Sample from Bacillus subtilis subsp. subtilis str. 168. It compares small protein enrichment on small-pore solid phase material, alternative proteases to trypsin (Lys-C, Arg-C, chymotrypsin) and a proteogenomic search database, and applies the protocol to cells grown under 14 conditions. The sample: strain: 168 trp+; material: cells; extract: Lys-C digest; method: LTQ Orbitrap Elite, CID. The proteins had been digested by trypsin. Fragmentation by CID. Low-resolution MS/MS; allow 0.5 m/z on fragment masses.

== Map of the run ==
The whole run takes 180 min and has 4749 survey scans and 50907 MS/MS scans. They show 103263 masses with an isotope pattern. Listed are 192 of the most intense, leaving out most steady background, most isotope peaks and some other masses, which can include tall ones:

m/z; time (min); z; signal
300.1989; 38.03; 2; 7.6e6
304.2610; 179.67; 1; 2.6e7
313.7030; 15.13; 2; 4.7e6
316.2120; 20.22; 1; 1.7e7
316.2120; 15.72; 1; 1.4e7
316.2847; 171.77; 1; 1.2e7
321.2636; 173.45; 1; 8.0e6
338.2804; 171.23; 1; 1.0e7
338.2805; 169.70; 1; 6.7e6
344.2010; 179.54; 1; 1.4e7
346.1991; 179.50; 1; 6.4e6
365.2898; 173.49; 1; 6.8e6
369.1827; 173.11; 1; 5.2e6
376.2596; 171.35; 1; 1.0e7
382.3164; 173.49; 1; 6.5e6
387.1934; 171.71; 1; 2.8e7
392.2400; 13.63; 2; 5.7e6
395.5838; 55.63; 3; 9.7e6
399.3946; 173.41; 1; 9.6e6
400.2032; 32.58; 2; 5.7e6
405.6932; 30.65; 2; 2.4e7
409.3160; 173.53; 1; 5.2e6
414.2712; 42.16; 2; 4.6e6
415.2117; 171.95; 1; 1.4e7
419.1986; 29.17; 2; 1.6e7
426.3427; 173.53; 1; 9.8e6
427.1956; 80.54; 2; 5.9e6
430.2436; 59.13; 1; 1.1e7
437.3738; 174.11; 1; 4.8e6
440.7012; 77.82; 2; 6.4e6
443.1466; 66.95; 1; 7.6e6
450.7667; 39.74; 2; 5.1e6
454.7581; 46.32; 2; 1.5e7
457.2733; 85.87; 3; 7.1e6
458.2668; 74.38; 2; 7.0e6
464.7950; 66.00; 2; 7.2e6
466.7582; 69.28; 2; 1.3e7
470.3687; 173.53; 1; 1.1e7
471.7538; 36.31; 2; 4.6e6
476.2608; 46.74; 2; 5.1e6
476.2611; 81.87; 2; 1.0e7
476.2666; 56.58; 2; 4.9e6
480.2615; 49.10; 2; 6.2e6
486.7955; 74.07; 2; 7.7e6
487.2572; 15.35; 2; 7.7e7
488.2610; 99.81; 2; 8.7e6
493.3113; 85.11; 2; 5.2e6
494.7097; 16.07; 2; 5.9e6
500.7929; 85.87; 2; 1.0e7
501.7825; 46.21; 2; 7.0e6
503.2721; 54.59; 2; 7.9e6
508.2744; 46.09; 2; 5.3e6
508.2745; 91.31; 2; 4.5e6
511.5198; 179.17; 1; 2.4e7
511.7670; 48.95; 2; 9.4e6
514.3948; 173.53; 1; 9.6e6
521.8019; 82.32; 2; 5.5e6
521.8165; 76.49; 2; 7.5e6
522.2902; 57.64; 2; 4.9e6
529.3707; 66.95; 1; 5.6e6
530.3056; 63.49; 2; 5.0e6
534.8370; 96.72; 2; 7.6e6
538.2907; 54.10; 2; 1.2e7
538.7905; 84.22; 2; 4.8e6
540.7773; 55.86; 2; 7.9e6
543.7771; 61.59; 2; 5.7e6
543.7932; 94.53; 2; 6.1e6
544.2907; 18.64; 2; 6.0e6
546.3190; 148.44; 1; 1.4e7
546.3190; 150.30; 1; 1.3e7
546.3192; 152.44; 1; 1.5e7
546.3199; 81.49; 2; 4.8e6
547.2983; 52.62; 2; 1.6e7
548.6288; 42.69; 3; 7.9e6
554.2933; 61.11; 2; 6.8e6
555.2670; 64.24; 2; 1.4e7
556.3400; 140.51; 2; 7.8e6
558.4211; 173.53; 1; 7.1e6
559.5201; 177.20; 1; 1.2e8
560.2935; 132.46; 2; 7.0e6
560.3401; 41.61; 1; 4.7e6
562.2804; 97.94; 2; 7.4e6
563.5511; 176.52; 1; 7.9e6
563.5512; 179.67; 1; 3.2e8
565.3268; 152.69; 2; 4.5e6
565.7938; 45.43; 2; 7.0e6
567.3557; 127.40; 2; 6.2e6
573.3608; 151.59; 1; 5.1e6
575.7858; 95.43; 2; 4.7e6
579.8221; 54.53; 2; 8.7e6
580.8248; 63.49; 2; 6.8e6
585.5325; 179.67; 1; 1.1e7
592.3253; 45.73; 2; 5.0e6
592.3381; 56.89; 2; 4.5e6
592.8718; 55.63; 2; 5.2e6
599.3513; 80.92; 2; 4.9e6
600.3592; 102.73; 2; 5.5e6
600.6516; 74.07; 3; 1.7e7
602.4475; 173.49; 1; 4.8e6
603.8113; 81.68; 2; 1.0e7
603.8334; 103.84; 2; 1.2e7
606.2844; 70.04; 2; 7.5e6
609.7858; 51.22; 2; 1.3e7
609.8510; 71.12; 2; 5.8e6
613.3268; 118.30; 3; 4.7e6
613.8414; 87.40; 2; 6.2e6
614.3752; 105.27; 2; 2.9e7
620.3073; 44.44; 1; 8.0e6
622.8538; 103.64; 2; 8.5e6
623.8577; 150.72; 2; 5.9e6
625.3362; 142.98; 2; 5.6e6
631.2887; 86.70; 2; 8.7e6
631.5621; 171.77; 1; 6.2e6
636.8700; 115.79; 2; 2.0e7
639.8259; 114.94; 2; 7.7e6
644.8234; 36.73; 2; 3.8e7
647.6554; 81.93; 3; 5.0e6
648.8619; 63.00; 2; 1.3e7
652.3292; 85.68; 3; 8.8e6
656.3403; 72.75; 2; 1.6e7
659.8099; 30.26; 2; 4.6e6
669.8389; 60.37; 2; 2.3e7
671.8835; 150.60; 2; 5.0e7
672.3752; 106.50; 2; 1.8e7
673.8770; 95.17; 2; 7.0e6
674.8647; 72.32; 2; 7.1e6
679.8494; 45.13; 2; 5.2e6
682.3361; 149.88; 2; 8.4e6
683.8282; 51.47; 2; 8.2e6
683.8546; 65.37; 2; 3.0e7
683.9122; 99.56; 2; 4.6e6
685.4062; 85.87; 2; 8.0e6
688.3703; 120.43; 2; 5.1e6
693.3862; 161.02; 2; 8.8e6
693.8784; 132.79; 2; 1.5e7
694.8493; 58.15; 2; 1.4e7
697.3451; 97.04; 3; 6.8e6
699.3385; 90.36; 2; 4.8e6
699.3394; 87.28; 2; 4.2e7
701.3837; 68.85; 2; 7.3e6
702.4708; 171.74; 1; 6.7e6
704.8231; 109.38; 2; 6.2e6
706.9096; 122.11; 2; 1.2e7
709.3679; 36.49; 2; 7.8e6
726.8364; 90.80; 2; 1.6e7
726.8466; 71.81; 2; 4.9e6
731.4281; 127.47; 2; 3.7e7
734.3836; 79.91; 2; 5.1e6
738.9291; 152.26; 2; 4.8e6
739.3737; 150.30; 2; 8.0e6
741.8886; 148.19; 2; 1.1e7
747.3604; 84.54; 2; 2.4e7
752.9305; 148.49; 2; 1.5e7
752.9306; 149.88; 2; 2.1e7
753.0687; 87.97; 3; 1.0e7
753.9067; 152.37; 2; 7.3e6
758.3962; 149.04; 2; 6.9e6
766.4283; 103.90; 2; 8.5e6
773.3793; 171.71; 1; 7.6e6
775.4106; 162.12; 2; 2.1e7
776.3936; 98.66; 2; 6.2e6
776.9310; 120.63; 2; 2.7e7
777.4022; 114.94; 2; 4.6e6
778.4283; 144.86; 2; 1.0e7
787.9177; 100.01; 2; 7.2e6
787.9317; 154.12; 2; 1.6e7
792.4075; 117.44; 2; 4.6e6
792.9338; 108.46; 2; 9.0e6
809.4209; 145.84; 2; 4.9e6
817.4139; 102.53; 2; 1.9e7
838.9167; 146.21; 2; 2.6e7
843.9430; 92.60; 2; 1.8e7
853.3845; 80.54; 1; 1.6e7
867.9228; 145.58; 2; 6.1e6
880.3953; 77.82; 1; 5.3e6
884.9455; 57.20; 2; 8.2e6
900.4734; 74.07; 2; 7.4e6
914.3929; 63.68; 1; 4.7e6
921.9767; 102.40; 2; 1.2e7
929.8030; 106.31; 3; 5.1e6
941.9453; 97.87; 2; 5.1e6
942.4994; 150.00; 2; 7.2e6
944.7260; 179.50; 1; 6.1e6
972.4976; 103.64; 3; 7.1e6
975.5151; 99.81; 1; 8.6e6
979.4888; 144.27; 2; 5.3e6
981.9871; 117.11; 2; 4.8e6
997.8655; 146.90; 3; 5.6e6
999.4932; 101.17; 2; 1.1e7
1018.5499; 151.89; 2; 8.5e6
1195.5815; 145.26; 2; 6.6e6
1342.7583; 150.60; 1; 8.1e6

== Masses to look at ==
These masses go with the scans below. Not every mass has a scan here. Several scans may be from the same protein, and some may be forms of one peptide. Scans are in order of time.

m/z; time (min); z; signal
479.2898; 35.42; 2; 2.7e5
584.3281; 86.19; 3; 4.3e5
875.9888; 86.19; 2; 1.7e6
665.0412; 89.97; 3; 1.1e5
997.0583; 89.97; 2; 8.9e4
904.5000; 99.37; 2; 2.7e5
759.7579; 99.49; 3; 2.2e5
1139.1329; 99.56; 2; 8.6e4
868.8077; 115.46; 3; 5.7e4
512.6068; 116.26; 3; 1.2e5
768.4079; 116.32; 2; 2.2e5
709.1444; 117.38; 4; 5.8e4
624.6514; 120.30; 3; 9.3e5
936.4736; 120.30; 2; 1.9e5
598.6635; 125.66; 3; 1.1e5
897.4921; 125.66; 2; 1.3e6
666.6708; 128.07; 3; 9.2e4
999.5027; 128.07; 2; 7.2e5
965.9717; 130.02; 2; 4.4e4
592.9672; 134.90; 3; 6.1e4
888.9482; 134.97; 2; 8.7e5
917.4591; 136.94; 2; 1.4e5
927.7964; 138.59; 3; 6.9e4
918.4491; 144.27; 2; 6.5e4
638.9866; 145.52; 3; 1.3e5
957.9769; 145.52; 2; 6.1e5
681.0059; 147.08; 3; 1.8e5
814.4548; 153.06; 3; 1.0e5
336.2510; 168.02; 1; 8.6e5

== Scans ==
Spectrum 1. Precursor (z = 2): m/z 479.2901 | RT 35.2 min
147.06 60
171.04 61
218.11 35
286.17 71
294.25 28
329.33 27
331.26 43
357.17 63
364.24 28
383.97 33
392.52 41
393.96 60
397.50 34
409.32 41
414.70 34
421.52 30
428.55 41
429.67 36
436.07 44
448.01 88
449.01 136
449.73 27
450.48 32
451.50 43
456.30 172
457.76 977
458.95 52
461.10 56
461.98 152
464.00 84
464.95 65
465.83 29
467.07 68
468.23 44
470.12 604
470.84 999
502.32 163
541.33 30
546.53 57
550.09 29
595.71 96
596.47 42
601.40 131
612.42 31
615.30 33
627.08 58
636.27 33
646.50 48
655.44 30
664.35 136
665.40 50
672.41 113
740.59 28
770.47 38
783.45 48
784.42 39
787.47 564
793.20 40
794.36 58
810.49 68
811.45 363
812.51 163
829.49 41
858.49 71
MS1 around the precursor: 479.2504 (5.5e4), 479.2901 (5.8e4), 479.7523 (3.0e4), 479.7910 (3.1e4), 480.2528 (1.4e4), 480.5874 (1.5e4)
Ranking: {"VADAVK[+43.0058]IAK": 0.90}
From: Phosphate acetyltransferase (pta, P39646)
Explained peaks:
y1 147.06
y2 218.11
y3 331.26
y4 502.32
y5 601.40
y6 672.41
y7 787.47
y8 858.49
b2 171.04
b3 286.17
b4 357.17
b5 456.30
b8 811.45
y6-NH3 655.44
y7-NH3 770.47
b8-NH3 794.36
a8 783.45
precursor-H2O 2+ 470.12
b8 isotope 812.51

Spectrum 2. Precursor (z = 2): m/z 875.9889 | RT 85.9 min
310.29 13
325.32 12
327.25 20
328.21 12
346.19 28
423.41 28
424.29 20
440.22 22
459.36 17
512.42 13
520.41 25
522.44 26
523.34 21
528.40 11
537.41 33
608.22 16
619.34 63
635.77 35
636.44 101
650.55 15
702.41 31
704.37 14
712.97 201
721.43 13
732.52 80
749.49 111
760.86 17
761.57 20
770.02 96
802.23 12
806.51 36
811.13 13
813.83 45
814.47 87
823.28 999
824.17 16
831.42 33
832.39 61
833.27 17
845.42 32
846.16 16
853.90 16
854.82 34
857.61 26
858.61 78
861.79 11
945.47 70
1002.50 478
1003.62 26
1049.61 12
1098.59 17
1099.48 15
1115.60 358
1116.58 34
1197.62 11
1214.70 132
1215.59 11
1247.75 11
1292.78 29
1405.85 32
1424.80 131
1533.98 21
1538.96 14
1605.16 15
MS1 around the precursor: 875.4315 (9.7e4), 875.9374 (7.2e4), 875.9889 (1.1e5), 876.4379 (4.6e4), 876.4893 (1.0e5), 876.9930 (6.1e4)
Ranking: {"VLNPIVIGNENEIQAK": 0.99}
From: Phosphate acetyltransferase (pta, P39646)
Explained peaks:
y3 346.19
y4 459.36
y6 702.41
y7 831.42
y8 945.47
y9 1002.50
y10 1115.60
y11 1214.70
y13 1424.80
y13 2+ 712.97
y14 2+ 770.02
b3 327.25
b5 537.41
b6 636.44
b7 749.49
b8 806.51
b10 1049.61
b12 1292.78
b13 1405.85
b14 1533.98
y7-NH3 814.47
b5-NH3 520.41
b6-NH3 619.34
b7-NH3 732.52
y9 isotope 1003.62
y10 isotope 1116.58
y11 isotope 1215.59

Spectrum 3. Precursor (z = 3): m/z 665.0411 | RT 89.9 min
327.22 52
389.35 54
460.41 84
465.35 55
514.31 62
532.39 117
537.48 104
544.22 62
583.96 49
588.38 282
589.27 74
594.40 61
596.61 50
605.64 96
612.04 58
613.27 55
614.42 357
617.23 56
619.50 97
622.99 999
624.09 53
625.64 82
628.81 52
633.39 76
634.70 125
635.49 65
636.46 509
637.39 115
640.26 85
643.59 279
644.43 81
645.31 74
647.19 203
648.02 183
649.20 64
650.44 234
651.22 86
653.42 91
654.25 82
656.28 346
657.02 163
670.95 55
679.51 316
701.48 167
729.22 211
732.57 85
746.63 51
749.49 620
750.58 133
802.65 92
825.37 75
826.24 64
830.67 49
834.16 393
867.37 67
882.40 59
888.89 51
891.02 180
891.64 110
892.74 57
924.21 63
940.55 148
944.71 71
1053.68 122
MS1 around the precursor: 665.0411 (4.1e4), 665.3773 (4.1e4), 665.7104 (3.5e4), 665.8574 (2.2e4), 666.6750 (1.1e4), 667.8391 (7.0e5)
Compared with scan 2, this peptide measures about 242.14 Da heavier. The peaks in common include scan 2's b3, b6 and b7. Moved by the same mass, divided by the ion's charge: that scan's y3 to 588.38 (y5 here), y4 to 701.48 (y6 here), y13 2+ to 834.16 (y15 2+ here), y14 2+ to 891.02 (y16 2+ here).
Ranking: {"VLNPIVIGNENEIQAK[+43.0058]AK": 0.80}
From: Phosphate acetyltransferase (pta, P39646), if the peptide is right
Explained peaks:
y3 389.35
y4 460.41
y5 588.38
y6 701.48
y11 2+ 622.99
y12 2+ 679.51
y13 2+ 729.22
y15 2+ 834.16
y16 2+ 891.02
b3 327.22
b6 636.46
b7 749.49
b12 2+ 647.19
b17 2+ 924.21
b6-NH3 619.50
b7-NH3 732.57
y9 2+ or b5 537.48
y5 isotope 589.27
b6 isotope 637.39
b7 isotope 750.58

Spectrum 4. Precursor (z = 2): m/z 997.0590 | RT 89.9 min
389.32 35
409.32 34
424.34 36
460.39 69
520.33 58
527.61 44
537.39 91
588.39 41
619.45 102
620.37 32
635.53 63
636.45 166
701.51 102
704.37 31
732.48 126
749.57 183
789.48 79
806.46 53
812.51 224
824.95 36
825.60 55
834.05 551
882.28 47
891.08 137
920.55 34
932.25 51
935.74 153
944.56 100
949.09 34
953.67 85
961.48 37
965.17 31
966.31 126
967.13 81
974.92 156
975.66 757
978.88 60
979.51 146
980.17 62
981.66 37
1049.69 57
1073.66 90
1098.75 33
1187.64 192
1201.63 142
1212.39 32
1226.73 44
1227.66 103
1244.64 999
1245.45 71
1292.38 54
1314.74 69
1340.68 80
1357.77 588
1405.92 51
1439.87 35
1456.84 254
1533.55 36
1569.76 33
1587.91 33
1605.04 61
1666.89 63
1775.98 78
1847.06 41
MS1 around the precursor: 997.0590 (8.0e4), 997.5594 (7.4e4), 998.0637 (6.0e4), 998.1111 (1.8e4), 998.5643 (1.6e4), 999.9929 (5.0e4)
Relative to scan 2, the neutral mass is about 242.14 Da heavier. Recurring here: that scan's b5, b6, b7, b8, b10 and b13. Moved by the same mass: that scan's b14 to 1775.98 (b16 here), y3 to 588.39 (y5 here), y4 to 701.51 (y6 here), y6 to 944.56 (y8 here), y7 to 1073.66 (y9 here).
Ranking: {"VLNPIVIGNENEIQAK[+43.0058]AK": 0.90}
From: Phosphate acetyltransferase (pta, P39646)
Explained peaks:
y3 389.32
y4 460.39
y5 588.39
y6 701.51
y8 944.56
y9 1073.66
y10 1187.64
y11 1244.64
y12 1357.77
y13 1456.84
y15 1666.89
y15 2+ 834.05
y16 2+ 891.08
b4 424.34
b5 537.39
b6 636.45
b7 749.57
b8 806.46
b9 920.55
b10 1049.69
b13 1405.92
b15 1605.04
b16 1775.98
b17 1847.06
y7-H2O 812.51
y11-H2O 1226.73
y11-NH3 1227.66
y12-NH3 1340.68
y13-NH3 1439.87
b5-NH3 520.33
b6-NH3 619.45
b7-NH3 732.48
b8-NH3 789.48
b15-NH3 1587.91
b6-NH3 isotope 620.37
y11 isotope 1245.45

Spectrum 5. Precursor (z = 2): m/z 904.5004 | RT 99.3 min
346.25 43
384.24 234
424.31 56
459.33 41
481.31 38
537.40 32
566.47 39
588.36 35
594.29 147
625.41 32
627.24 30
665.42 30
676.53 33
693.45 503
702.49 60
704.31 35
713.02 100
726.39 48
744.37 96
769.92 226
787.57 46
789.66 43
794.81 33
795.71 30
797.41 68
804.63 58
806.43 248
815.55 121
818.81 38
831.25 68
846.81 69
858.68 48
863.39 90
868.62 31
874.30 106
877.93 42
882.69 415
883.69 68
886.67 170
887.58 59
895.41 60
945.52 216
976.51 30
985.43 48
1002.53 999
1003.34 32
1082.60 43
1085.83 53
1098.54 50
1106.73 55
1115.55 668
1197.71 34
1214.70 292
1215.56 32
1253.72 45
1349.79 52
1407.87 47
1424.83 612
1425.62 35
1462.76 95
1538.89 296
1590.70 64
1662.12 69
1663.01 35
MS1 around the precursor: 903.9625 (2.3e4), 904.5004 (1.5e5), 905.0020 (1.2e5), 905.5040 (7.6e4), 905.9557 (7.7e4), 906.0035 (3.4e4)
Relative to scan 2, this peptide measures about 57.02 Da heavier. Recurring here: that scan's y6, y8, y9, y10, y11, y13, y13 2+ and y14 2+. Moved by the same mass: scan 2's b3 to 384.24, b5 to 594.29, b6 to 693.45, b7 to 806.43, b8 to 863.39.
Ranking: {"[+57.0215]-VLNPIVIGNENEIQAK": 0.75}
From: Phosphate acetyltransferase (pta, P39646), if the peptide is right
Explained peaks:
y3 346.25
y4 459.33
y5 588.36
y6 702.49
y8 945.52
y9 1002.53
y10 1115.55
y11 1214.70
y13 1424.83
y13 2+ 713.02
y14 1538.89
y14 2+ 769.92
b3 384.24
b4 481.31
b5 594.29
b6 693.45
b7 806.43
b8 863.39
b10 1106.73
b12 1349.79
b13 1462.76
y9-NH3 985.43
y10-NH3 1098.54
y11-NH3 1197.71
b6-NH3 676.53
a5 566.47
a6 665.42
y9 isotope 1003.34
y11 isotope 1215.56

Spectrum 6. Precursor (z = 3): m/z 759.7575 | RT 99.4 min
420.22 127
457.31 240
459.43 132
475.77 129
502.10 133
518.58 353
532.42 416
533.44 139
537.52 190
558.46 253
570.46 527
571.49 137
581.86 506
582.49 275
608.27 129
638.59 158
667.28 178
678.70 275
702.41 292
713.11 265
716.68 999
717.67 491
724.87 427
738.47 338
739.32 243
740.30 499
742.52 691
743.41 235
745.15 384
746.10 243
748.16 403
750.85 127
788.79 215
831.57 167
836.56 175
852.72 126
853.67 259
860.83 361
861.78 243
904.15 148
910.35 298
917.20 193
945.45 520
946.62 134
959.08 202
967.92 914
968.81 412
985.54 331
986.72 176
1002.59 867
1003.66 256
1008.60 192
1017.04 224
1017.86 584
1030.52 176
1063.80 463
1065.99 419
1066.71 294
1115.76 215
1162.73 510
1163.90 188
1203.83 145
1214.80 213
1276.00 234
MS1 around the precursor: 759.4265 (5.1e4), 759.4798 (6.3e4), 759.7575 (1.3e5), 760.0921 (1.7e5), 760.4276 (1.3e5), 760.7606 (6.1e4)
Compared with scan 2, this peptide measures about 526.29 Da heavier. Recurring here: that scan's y4, y6, y7, y8, y9, y11 and y13 2+. Shifted by that mass: scan 2's b3 to 853.67 (b8 here), b5 to 1063.80 (b10 here), b6 to 1162.73 (b11 here).
Ranking: {"[+43.0058]-LAGNKVLNPIVIGNENEIQAK": 0.55, "LAGNK[+43.0058]VLNPIVIGNENEIQAK": 0.10}
From: Phosphate acetyltransferase (pta, P39646), if the peptide is right
Explained peaks (top candidate):
y4 459.43
y6 702.41
y7 831.57
y8 945.45
y9 1002.59
y10 2+ 558.46
y11 1214.80
y13 2+ 713.11
b8 853.67
b9 2+ 475.77
b10 1063.80
b10 2+ 532.42
b11 1162.73
b11 2+ 581.86
b12 2+ 638.59
b13 2+ 667.28
b15 2+ 788.79
b17 2+ 910.35
b19 2+ 1030.52
b20 2+ 1065.99
b16-H2O 2+ or b8-NH3 836.56
y8 isotope 946.62
y9 isotope 1003.66
b11 isotope 1163.90

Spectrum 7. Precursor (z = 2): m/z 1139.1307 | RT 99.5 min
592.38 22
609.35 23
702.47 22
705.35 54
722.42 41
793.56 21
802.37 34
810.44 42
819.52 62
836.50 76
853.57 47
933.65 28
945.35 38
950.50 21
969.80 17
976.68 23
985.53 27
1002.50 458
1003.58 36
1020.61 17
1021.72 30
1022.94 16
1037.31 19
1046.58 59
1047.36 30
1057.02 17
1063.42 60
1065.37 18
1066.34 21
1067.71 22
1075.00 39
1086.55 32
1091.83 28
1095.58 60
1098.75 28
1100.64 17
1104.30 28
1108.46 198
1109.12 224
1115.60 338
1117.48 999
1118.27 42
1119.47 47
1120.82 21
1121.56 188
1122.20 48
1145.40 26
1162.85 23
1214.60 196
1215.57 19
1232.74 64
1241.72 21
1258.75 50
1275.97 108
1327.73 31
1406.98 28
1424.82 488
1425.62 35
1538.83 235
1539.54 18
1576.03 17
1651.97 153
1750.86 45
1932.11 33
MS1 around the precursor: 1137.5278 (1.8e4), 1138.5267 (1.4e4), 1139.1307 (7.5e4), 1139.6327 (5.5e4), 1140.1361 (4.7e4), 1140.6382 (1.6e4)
Relative to scan 2, the neutral mass is about 526.28 Da heavier. Recurring here: that scan's y6, y8, y9, y10, y11 and y13. Shifted by that mass: scan 2's b3 to 853.57 (b8 here), b6 to 1162.85 (b11 here), b7 to 1275.97 (b12 here), b10 to 1576.03 (b15 here), b13 to 1932.11 (b18 here).
Ranking: {"LAGNK[+43.0058]VLNPIVIGNENEIQAK": 0.60, "[+43.0058]-LAGNKVLNPIVIGNENEIQAK": 0.25}
From: Phosphate acetyltransferase (pta, P39646)
Explained peaks (top candidate):
y6 702.47
y8 945.35
y9 1002.50
y10 1115.60
y11 1214.60
y12 1327.73
y13 1424.82
y14 1538.83
y15 1651.97
y16 1750.86
b8 853.57
b9 950.50
b11 1162.85
b12 1275.97
b15 1576.03
b18 1932.11
y9-NH3 985.53
b6-NH3 609.35
b7-NH3 722.42
b8-NH3 836.50
b9-NH3 933.65
b10-NH3 1046.58
b12-NH3 1258.75
y9 isotope 1003.58
y11 isotope 1215.57

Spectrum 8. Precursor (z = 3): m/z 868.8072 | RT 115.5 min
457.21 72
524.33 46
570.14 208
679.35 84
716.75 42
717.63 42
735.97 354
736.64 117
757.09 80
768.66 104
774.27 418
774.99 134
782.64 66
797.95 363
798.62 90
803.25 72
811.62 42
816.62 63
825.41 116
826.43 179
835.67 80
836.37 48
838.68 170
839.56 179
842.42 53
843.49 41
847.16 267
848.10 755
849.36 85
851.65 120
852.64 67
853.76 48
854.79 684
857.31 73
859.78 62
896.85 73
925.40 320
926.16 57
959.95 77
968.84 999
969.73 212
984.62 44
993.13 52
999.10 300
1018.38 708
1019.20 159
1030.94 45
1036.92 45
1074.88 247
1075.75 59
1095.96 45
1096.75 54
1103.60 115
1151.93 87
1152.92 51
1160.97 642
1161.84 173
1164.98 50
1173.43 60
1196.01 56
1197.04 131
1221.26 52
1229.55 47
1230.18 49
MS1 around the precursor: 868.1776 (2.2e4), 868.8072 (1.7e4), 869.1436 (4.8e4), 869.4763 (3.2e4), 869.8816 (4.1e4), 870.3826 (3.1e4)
Ranking: {"[+43.0058]-GLADGLVSGAAHSTADTVRPALQIIK": 0.65}
From: Phosphate acetyltransferase (pta, P39646), if the peptide is right
Explained peaks:
y14 2+ 757.09
y18 2+ 925.40
y19 2+ 968.84
y20 2+ 1018.38
y20 3+ 679.35
y21 2+ 1074.88
y22 2+ 1103.60
y22 3+ 735.97
y23 2+ 1160.97
y23 3+ 774.27
y24 3+ 797.95
b5 457.21
b6 or y10 2+ 570.14

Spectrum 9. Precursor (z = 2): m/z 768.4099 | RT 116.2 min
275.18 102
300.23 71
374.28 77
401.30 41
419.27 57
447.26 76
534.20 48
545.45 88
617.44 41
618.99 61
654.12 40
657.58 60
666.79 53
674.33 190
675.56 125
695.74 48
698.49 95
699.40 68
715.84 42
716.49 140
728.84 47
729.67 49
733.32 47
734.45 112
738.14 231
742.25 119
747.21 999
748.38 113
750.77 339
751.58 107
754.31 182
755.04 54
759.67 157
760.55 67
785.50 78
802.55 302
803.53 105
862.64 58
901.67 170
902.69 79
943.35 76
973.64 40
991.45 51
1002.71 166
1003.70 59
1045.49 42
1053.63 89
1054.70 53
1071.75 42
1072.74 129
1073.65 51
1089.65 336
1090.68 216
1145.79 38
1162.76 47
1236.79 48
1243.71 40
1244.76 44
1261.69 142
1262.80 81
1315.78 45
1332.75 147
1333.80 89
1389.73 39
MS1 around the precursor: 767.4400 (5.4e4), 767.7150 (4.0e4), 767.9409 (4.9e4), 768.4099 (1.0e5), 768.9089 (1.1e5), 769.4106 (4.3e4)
Ranking: {"ADLFSTVQEK[+43.0058]VAGK": 0.90}
From: Phosphate acetyltransferase (pta, P39646)
Explained peaks:
y3 275.18
y4 374.28
y5 545.45
y6 674.33
y7 802.55
y8 901.67
y9 1002.71
y10 1089.65
y11 1236.79
y11 2+ 618.99
b3 300.23
b4 447.26
b5 534.20
b7 734.45
b8 862.64
b9 991.45
b10 1162.76
b11 1261.69
b12 1332.75
b13 1389.73
y7-NH3 785.50
y10-H2O 1071.75
b6-H2O 617.44
b7-H2O 716.49
b9-H2O 973.64
b11-H2O 1243.71
b11-NH3 1244.76
b12-NH3 1315.78
a4 419.27
precursor-H2O 2+ 759.67
y7 isotope 803.53
y8 isotope 902.69
y9 isotope 1003.70
y10 isotope 1090.68
b11 isotope 1262.80
b12 isotope 1333.80

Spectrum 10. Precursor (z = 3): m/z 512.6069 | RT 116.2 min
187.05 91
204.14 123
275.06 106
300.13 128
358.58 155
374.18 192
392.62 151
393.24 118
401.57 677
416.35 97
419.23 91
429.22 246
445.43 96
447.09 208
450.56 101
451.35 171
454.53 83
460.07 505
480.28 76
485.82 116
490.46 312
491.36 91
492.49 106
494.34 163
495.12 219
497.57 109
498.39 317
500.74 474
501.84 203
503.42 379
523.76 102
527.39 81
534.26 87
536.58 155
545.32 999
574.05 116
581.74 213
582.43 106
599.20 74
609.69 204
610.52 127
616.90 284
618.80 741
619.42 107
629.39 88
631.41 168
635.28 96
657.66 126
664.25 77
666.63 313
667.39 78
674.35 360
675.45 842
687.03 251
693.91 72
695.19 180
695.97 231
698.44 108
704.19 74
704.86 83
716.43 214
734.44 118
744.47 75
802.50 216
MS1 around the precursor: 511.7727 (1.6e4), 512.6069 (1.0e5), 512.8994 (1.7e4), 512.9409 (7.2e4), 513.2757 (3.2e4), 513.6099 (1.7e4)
The same neutral mass as scan 9, in a different charge state and at about the same time. The peaks in common include scan 9's b5, b7, y3, y4, y5, y6, y7 and y11 2+.
Ranking: {"ADLFSTVQEK[+43.0058]VAGK": 0.90}
From: Phosphate acetyltransferase (pta, P39646)
Explained peaks:
y2 204.14
y3 275.06
y4 374.18
y5 545.32
y6 674.35
y7 802.50
y7 2+ 401.57
y8 2+ 451.35
y11 2+ 618.80
y12 2+ 675.45
b2 187.05
b3 300.13
b5 534.26
b6 635.28
b7 734.44
b10 2+ 581.74
b11 2+ 631.41
b4-H2O 429.22
a4 419.23
b12 2+ or y12-H2O 2+ 666.63

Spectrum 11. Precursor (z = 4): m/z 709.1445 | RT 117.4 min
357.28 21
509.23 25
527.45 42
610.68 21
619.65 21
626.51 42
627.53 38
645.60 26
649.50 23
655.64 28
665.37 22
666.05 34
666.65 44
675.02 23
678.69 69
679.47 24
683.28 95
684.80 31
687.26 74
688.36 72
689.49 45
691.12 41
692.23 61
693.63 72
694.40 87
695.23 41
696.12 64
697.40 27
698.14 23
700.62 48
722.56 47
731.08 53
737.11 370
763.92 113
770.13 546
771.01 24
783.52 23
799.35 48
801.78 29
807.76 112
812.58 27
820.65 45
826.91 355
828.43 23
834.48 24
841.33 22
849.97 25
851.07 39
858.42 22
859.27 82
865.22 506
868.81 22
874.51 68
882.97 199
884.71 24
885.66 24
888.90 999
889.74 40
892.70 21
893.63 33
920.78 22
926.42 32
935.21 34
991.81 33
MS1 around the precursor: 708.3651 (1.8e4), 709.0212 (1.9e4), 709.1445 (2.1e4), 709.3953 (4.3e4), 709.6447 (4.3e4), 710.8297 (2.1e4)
Ranking: {"GLADGLVSGAAHSTADTVRPALQIIK[+43.0058]TK": 0.65, "GLADGLVSGAAHSTADTVRPALQIIKTK[+43.0058]": 0.05}
From: Phosphate acetyltransferase (pta, P39646), if the peptide is right
Explained peaks (top candidate):
y21 3+ 737.11
y23 3+ 807.76
y24 3+ 826.91
y25 3+ 865.22
y26 3+ 888.90
y13 2+ or y22-H2O 3+ 763.92
y22 3+ or b9 770.13
y25-NH3 3+ or y25-H2O 3+ 859.27
y26-NH3 3+ or y26-H2O 3+ 882.97

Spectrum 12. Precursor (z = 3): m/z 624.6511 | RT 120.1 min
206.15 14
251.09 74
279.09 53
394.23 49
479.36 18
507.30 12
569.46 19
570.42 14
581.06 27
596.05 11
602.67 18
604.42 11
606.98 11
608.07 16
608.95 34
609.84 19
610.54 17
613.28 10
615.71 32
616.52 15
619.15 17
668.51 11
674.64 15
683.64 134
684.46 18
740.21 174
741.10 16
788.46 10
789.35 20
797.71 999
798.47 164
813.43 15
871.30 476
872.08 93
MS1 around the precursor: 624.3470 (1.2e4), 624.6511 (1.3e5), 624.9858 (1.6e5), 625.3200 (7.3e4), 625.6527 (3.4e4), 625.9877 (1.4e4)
Ranking: {"MFDIEPRVAMLSFSTK": 0.99}
From: Phosphate acetyltransferase (pta, P39646)
Explained peaks:
y12 2+ 683.64
y13 2+ 740.21
y14 2+ 797.71
y15 2+ 871.30
y15 3+ 581.06
b2 279.09
b3 394.23
a2 251.09

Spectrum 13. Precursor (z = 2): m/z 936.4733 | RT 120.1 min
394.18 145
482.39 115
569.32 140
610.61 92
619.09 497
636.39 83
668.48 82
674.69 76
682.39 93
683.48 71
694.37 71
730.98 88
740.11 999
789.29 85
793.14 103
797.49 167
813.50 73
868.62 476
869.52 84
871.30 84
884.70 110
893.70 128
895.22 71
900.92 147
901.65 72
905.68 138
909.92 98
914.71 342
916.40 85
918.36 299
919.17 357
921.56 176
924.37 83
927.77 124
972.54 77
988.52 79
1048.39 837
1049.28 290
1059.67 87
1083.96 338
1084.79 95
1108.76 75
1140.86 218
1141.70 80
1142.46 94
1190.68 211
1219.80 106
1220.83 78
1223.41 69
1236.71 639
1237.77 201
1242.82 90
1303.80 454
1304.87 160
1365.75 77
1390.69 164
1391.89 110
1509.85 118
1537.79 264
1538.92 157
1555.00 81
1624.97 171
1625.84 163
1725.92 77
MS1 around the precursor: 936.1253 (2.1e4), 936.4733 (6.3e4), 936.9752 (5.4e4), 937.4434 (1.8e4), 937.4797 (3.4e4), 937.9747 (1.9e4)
Same neutral mass as scan 12, at another charge and at about the same time. Recurring here: that scan's b3, y13 2+ and y14 2+.
Ranking: {"MFDIEPRVAMLSFSTK": 0.99}
From: Phosphate acetyltransferase (pta, P39646)
Explained peaks:
y4 482.39
y5 569.32
y6 682.39
y7 813.50
y11 1236.71
y11 2+ 619.09
y12 1365.75
y13 2+ 740.11
y14 2+ 797.49
b3 394.18
b5 636.39
b8 988.52
b9 1059.67
b10 1190.68
b11 1303.80
b12 1390.69
b13 1537.79
b14 1624.97
b15 1725.92
y13-H2O 2+ 730.98
y15 2+ or b7-H2O 871.30
precursor-H2O 2+ 927.77
y11 isotope 1237.77
b11 isotope 1304.87
b12 isotope 1391.89
b13 isotope 1538.92
b14 isotope 1625.84

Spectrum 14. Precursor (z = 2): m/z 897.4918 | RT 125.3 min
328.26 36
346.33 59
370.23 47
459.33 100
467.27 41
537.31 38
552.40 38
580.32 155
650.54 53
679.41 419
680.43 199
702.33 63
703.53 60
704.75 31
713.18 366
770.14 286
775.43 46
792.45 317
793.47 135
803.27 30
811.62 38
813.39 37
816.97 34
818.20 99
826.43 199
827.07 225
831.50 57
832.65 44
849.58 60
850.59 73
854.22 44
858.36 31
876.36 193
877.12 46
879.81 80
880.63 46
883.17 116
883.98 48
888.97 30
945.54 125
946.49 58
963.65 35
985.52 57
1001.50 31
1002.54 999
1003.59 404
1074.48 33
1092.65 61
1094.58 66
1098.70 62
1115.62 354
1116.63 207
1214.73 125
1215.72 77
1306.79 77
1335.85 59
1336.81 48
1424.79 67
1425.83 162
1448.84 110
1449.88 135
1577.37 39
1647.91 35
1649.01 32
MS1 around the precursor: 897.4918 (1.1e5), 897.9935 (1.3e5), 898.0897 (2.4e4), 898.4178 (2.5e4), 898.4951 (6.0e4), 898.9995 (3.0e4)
Against scan 2, the neutral mass is about 43.01 Da heavier. Recurring here: that scan's y6, y8, y9, y10, y11, y13, y13 2+ and y14 2+. Shifted by that mass: that scan's b3 to 370.23, b5 to 580.32, b6 to 679.41, b7 to 792.45, b8 to 849.58.
Ranking: {"[+43.0058]-VLNPIVIGNENEIQAK": 0.90}
From: Phosphate acetyltransferase (pta, P39646)
Explained peaks:
y3 346.33
y4 459.33
y6 702.33
y8 945.54
y9 1002.54
y10 1115.62
y11 1214.73
y13 1424.79
y13 2+ 713.18
y14 2+ 770.14
y15 2+ 826.43
b3 370.23
b4 467.27
b5 580.32
b6 679.41
b7 792.45
b8 849.58
b9 963.65
b10 1092.65
b12 1335.85
b13 1448.84
b15 1647.91
y3-H2O 328.26
y7-H2O 813.39
y9-NH3 985.52
b7-NH3 775.43
a5 552.40
b6 isotope 680.43
b7 isotope 793.47
y9 isotope 1003.59
y10 isotope 1116.63
y11 isotope 1215.72
b12 isotope 1336.81
b15 isotope 1649.01

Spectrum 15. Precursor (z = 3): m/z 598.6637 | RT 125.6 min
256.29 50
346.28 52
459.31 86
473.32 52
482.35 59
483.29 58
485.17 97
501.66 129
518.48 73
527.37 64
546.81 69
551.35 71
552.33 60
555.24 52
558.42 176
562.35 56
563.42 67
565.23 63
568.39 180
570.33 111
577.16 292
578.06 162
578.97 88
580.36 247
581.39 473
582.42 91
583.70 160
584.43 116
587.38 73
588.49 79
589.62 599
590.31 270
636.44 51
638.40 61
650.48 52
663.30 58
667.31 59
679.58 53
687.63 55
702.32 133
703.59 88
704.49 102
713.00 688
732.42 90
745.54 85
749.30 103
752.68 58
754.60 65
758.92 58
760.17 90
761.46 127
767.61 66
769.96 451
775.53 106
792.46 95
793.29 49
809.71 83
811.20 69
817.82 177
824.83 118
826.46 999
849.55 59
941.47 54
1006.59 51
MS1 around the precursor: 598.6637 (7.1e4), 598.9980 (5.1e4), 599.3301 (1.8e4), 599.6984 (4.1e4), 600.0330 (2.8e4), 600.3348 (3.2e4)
Same neutral mass as scan 14, at another charge and at about the same time. The peaks in common include scan 14's b7, b8, y3, y4, y6, y13 2+, y14 2+ and y15 2+.
Ranking: {"[+43.0058]-VLNPIVIGNENEIQAK": 0.75}
From: Phosphate acetyltransferase (pta, P39646), if the peptide is right
Explained peaks:
y3 346.28
y4 459.31
y5 588.49
y6 702.32
y9 2+ 501.66
y10 2+ 558.42
y13 2+ 713.00
y14 2+ 769.96
y15 2+ 826.46
b2 256.29
b5 580.36
b6 679.58
b7 792.46
b8 849.55
b9 2+ 482.35
b10 2+ 546.81
b15 2+ 824.83
y5-H2O 570.33
b5-H2O 562.35
b7-NH3 775.53
b7 isotope 793.29

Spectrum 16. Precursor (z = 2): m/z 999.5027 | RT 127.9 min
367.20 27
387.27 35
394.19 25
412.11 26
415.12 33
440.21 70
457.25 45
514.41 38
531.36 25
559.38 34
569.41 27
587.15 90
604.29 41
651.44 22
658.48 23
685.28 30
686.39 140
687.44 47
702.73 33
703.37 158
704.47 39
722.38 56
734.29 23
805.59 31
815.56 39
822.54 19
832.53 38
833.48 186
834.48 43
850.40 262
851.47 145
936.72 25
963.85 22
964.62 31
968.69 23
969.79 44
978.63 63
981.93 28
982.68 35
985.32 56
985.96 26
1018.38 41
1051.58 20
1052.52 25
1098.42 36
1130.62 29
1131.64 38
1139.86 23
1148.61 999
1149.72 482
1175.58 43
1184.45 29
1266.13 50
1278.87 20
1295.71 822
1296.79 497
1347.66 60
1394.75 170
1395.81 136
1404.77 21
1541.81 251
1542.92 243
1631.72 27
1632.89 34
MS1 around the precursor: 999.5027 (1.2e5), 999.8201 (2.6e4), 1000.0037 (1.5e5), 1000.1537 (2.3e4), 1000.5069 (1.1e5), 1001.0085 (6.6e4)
Ranking: {"GDANVFVFPSLEAGNIGYK": 0.99}
From: Phosphate acetyltransferase (pta, P39646)
Explained peaks:
y3 367.20
y6 651.44
y7 722.38
y8 851.47
y9 964.62
y10 1051.58
y11 1148.61
y12 1295.71
y13 1394.75
y14 1541.81
b5 457.25
b6 604.29
b7 703.37
b8 850.40
b13 1347.66
b14 1404.77
b16 1631.72
y11-NH3 1131.64
b5-NH3 440.21
b6-NH3 587.15
b7-H2O 685.28
b7-NH3 686.39
b8-H2O 832.53
a8 822.54
y8-H2O or b8-NH3 833.48
b7-NH3 isotope 687.44
y11 isotope 1149.72
y12 isotope 1296.79
y13 isotope 1395.81
y14 isotope 1542.92
b16 isotope 1632.89

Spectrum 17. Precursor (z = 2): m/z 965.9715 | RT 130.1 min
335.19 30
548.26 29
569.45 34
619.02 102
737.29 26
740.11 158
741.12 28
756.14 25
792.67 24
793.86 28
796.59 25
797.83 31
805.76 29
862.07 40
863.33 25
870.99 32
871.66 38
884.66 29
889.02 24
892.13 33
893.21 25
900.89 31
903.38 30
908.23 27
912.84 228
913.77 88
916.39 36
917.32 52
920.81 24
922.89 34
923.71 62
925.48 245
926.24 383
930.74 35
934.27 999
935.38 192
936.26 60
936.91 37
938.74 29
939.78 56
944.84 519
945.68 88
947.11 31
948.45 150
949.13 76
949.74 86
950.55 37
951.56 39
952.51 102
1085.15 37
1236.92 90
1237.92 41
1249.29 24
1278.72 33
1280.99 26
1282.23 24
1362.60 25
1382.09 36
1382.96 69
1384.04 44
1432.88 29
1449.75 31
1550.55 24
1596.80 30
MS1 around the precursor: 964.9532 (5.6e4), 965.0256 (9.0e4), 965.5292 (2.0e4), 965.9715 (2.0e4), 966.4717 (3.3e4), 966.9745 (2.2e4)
Ranking: {"[+43.0058]-M[+15.9949]FDIEPRVAMLSFSTK": 0.40}
From: Phosphate acetyltransferase (pta, P39646), if the peptide is right
Explained peaks:
y3 335.19
y5 569.45
y11 1236.92
y11 2+ 619.02
y13 2+ 740.11
y15 2+ 870.99
b7 948.45
b11 1362.60
b12 1449.75
b13 1596.80
b4-H2O 548.26
y11 isotope 1237.92

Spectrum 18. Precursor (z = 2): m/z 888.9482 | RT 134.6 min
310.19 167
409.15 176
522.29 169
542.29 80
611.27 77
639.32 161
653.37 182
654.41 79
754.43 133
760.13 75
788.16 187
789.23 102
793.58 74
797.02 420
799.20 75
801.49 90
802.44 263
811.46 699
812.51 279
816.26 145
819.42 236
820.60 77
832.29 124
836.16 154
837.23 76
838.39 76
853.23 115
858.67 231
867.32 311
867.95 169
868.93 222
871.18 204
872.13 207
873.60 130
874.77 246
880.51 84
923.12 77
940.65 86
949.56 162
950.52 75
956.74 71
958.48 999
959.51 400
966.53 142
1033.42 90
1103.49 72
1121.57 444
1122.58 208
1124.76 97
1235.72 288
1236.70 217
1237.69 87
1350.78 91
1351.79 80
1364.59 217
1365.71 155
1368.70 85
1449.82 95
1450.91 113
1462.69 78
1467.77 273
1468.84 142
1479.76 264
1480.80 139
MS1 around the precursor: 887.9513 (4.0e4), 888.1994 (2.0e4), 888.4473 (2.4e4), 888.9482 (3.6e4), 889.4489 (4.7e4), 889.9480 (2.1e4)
Ranking: {"ALLDENYFGTMLVYK": 0.99}
From: Phosphate acetyltransferase (pta, P39646)
Explained peaks:
y2 310.19
y3 409.15
y4 522.29
y5 653.37
y6 754.43
y7 811.46
y8 958.48
y9 1121.57
y10 1235.72
y11 1364.59
y12 1479.76
y13 2+ 797.02
b5 542.29
b7 819.42
b8 966.53
b12 1368.70
b13 1467.77
y7-H2O 793.58
y9-H2O 1103.49
y12-NH3 1462.69
b6-NH3 639.32
b7-NH3 802.44
y5 isotope 654.41
y7 isotope 812.51
b7 isotope 820.60
y8 isotope 959.51
y9 isotope 1122.58
y10 isotope 1236.70
y11 isotope 1365.71
b13 isotope 1468.84
y12 isotope 1480.80

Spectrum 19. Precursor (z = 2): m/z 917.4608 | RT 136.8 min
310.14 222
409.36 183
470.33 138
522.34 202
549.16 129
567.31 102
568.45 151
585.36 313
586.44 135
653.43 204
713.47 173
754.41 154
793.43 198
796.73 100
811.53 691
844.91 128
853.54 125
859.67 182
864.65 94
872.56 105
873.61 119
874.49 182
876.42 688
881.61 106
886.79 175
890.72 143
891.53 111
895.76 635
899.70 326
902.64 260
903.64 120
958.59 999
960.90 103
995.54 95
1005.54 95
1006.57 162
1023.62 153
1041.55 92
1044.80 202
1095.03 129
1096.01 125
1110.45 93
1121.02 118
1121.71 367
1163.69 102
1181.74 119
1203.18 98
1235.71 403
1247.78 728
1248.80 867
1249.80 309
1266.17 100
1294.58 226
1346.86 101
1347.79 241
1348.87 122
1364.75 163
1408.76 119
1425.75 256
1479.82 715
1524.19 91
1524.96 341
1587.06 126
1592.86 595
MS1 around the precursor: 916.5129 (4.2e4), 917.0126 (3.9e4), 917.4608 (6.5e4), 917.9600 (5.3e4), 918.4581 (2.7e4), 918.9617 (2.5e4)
Against scan 18, the neutral mass is about 57.03 Da heavier. The peaks in common include scan 18's y5, y6, y7, y8, y9, y10, y11 and y12. Shifted by that mass: scan 18's b7 to 876.42, b8 to 1023.62, b12 to 1425.75, b13 to 1524.96.
Ranking: {"[+57.0215]-ALLDENYFGTMLVYK": 0.50}
From: Phosphate acetyltransferase (pta, P39646), if the peptide is right
Explained peaks:
y2 310.14
y3 409.36
y4 522.34
y5 653.43
y6 754.41
y7 811.53
y8 958.59
y9 1121.71
y10 1235.71
y11 1364.75
y12 1479.82
y13 1592.86
y14 2+ 853.54
b4 470.33
b6 713.47
b7 876.42
b8 1023.62
b10 1181.74
b12 1425.75
b13 1524.96
b8-H2O 1005.54
b8-NH3 1006.57
b10-H2O 1163.69
b11-H2O 1294.58
b12-NH3 1408.76
a8 995.54

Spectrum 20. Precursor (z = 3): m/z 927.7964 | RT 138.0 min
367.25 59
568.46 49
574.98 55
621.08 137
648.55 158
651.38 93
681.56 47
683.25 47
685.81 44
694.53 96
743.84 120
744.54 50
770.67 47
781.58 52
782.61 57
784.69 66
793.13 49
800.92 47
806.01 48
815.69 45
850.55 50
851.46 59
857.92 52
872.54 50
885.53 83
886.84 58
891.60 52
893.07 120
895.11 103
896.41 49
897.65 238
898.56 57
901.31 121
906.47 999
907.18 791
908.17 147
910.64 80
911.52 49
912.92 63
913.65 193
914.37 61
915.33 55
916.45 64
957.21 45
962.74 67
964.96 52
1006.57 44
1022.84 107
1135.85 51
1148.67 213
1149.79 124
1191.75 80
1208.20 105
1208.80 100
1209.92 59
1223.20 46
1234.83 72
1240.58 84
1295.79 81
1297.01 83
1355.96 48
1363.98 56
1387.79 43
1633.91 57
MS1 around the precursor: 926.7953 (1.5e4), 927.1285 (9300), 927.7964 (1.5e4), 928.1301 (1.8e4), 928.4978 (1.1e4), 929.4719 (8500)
Ranking: {"[+43.0058]-APDSEIKGDANVFVFPSLEAGNIGYK": 0.20, "APDSEIK[+43.0058]GDANVFVFPSLEAGNIGYK": 0.15}
From: Phosphate acetyltransferase (pta, P39646), if the peptide is right
Explained peaks (top candidate):
y3 367.25
y6 651.38
y8 851.46
y11 1148.67
y11 2+ 574.98
y12 1295.79
y12 2+ 648.55
y17 2+ 913.65
b12 1240.58
b12 2+ 621.08
b13 1387.79
b13 2+ 694.53
b14 2+ 743.84
b15 1633.91
b23 2+ 1208.20
y11 isotope 1149.79

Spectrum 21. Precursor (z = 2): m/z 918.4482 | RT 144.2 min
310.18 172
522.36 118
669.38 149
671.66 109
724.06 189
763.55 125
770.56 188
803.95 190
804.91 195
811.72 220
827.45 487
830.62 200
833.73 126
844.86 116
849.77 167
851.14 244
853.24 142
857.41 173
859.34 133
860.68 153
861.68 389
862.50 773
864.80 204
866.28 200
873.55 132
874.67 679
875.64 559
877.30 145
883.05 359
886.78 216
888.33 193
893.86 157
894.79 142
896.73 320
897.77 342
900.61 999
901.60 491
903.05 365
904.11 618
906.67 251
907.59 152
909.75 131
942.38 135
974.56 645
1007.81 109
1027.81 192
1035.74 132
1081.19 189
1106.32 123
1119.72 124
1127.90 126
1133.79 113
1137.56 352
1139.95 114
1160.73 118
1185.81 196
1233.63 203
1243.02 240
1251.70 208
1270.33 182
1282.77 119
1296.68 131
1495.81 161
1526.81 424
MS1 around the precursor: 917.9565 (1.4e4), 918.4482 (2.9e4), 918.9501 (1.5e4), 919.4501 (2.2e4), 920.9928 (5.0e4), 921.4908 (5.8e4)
Against scan 18, this peptide measures about 59.00 Da heavier. The peaks in common include scan 18's y2 and y4. Moved by the same mass: that scan's b13 to 1526.81.
Ranking: {"[+43.0058]-ALLDENYFGTM[+15.9949]LVYK": 0.75}
From: Phosphate acetyltransferase (pta, P39646), if the peptide is right
Explained peaks:
y2 310.18
y4 522.36
y5 669.38
y6 770.56
y7 827.45
y8 974.56
y9 1137.56
y10 1251.70
y12 1495.81
y13 2+ 804.91
y14 2+ 861.68
b7 862.50
b13 1526.81
y10-H2O 1233.63
b11-H2O 1296.68
precursor-H2O 2+ 909.75

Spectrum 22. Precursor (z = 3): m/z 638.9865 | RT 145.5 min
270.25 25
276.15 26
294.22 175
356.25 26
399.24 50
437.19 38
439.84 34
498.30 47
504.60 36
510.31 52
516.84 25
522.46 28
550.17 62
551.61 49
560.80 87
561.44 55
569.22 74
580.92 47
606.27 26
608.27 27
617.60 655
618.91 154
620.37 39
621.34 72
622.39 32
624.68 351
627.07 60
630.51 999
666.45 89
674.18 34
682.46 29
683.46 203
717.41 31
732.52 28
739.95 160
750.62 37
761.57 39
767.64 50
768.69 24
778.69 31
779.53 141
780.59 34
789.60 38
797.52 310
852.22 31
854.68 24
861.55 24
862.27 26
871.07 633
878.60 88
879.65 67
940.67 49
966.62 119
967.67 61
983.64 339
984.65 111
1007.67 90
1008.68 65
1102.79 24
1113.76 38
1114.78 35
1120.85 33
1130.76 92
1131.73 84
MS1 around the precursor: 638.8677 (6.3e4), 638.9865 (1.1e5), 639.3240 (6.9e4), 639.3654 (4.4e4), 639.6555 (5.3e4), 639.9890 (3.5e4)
Relative to scan 13, the neutral mass is about 43.01 Da heavier. Recurring here: that scan's y5, y6, y11 2+, y13 2+ and y14 2+. Shifted by that mass: that scan's b3 to 437.19.
Ranking: {"[+43.0058]-MFDIEPRVAMLSFSTK": 0.85}
From: Phosphate acetyltransferase (pta, P39646)
Explained peaks:
y5 569.22
y6 682.46
y9 983.64
y11 2+ 618.91
y12 2+ 683.46
y13 2+ 739.95
y14 2+ 797.52
y15 2+ 871.07
b3 437.19
b4 550.17
b10 2+ 617.60
b12 2+ 717.41
a2 294.22
y9 isotope 984.65

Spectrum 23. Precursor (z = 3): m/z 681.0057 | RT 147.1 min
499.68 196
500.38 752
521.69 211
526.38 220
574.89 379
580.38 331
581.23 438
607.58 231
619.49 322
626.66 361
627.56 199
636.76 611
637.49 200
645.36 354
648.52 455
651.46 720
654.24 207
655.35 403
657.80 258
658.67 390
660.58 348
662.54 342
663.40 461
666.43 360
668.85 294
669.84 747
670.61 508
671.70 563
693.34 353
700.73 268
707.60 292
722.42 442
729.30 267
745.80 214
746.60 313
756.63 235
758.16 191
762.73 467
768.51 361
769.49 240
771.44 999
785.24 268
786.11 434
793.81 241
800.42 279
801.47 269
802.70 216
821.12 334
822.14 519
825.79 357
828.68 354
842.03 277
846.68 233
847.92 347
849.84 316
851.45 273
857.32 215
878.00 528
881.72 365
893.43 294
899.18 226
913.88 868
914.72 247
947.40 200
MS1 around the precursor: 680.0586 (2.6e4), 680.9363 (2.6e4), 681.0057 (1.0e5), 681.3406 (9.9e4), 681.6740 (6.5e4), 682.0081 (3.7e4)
Compared with scan 16, this peptide measures about 43.00 Da heavier. The peaks in common include that scan's y6, y7 and y8. Shifted by that mass: that scan's b5 to 500.38, b8 to 893.43.
Ranking: {"[+43.0058]-GDANVFVFPSLEAGNIGYK": 0.80}
From: Phosphate acetyltransferase (pta, P39646), if the peptide is right
Explained peaks:
y6 651.46
y7 722.42
y8 851.45
y10 2+ 526.38
y11 2+ 574.89
y12 2+ 648.52
y14 2+ 771.44
y15 2+ 821.12
y16 2+ 878.00
y17 2+ 913.88
b5 500.38
b8 893.43
b12 2+ 660.58

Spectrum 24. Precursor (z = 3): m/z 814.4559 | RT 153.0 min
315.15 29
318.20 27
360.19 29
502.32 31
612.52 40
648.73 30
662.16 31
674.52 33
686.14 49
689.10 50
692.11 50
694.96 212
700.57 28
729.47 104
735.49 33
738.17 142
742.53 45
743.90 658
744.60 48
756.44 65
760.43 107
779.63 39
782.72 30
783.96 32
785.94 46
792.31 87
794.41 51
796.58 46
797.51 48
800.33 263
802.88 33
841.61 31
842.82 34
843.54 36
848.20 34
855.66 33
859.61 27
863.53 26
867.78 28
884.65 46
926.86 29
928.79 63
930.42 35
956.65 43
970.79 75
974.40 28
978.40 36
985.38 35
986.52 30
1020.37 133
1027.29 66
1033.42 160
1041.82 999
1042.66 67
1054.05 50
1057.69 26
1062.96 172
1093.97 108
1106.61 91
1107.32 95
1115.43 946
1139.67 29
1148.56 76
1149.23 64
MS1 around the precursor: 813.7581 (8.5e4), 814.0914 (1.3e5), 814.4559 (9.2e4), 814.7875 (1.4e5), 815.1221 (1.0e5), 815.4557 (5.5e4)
Ranking: {"IVFPEGLDERILEAVSK[+43.0058]LAGNK": 0.85}
From: Phosphate acetyltransferase (pta, P39646)
Explained peaks:
y3 318.20
y5 502.32
y7 760.43
y8 859.61
y9 930.42
y14 2+ 785.94
y19 2+ 1041.82
y19 3+ 694.96
y20 2+ 1115.43
y20 3+ 743.90
b3 360.19
b14 2+ 792.31
b19 2+ 1062.96

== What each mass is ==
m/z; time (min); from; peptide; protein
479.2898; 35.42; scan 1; VADAVK[+43.0058]IAK; pta
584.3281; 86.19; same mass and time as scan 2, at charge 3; VLNPIVIGNENEIQAK; pta
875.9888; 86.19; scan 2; VLNPIVIGNENEIQAK; pta
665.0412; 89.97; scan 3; VLNPIVIGNENEIQAK[+43.0058]AK (uncertain); pta, if the peptide is right
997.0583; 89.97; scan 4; VLNPIVIGNENEIQAK[+43.0058]AK; pta
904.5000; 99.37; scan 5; [+57.0215]-VLNPIVIGNENEIQAK (uncertain); pta, if the peptide is right
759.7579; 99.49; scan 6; [+43.0058]-LAGNKVLNPIVIGNENEIQAK (uncertain); pta, if the peptide is right
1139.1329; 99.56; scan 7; LAGNK[+43.0058]VLNPIVIGNENEIQAK (site uncertain); pta
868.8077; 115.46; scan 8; [+43.0058]-GLADGLVSGAAHSTADTVRPALQIIK (uncertain); pta, if the peptide is right
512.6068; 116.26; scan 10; ADLFSTVQEK[+43.0058]VAGK; pta
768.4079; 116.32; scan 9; ADLFSTVQEK[+43.0058]VAGK; pta
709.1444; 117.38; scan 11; GLADGLVSGAAHSTADTVRPALQIIK[+43.0058]TK (uncertain); pta, if the peptide is right
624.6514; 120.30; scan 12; MFDIEPRVAMLSFSTK; pta
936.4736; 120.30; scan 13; MFDIEPRVAMLSFSTK; pta
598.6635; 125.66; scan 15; [+43.0058]-VLNPIVIGNENEIQAK (uncertain); pta, if the peptide is right
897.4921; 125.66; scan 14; [+43.0058]-VLNPIVIGNENEIQAK; pta
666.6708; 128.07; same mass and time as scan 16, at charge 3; GDANVFVFPSLEAGNIGYK; pta
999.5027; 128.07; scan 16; GDANVFVFPSLEAGNIGYK; pta
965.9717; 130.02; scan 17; [+43.0058]-M[+15.9949]FDIEPRVAMLSFSTK (only a guess); pta, if the peptide is right
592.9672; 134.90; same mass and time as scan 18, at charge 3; ALLDENYFGTMLVYK; pta
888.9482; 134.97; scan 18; ALLDENYFGTMLVYK; pta
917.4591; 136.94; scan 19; [+57.0215]-ALLDENYFGTMLVYK (uncertain); pta, if the peptide is right
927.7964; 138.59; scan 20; [+43.0058]-APDSEIKGDANVFVFPSLEAGNIGYK (only a guess); pta, if the peptide is right
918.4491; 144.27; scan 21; [+43.0058]-ALLDENYFGTM[+15.9949]LVYK (uncertain); pta, if the peptide is right
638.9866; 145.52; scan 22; [+43.0058]-MFDIEPRVAMLSFSTK; pta
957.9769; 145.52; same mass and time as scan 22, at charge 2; [+43.0058]-MFDIEPRVAMLSFSTK; pta
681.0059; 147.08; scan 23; [+43.0058]-GDANVFVFPSLEAGNIGYK (uncertain); pta, if the peptide is right
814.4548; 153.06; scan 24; IVFPEGLDERILEAVSK[+43.0058]LAGNK; pta
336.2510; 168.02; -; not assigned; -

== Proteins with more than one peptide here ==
- Scans 1, 2, 4, 7, 9, 10, 12, 13, 14, 16, 18, 22 and 24: 9 peptides of Phosphate acetyltransferase (pta, P39646). These scans cover residues 2-15, 19-58, 101-115, 191-206, 217-225 and 259-277 of its 323 residues. Scans 3, 5, 6, 8, 11, 15, 17, 19, 20, 21 and 23 may belong here too.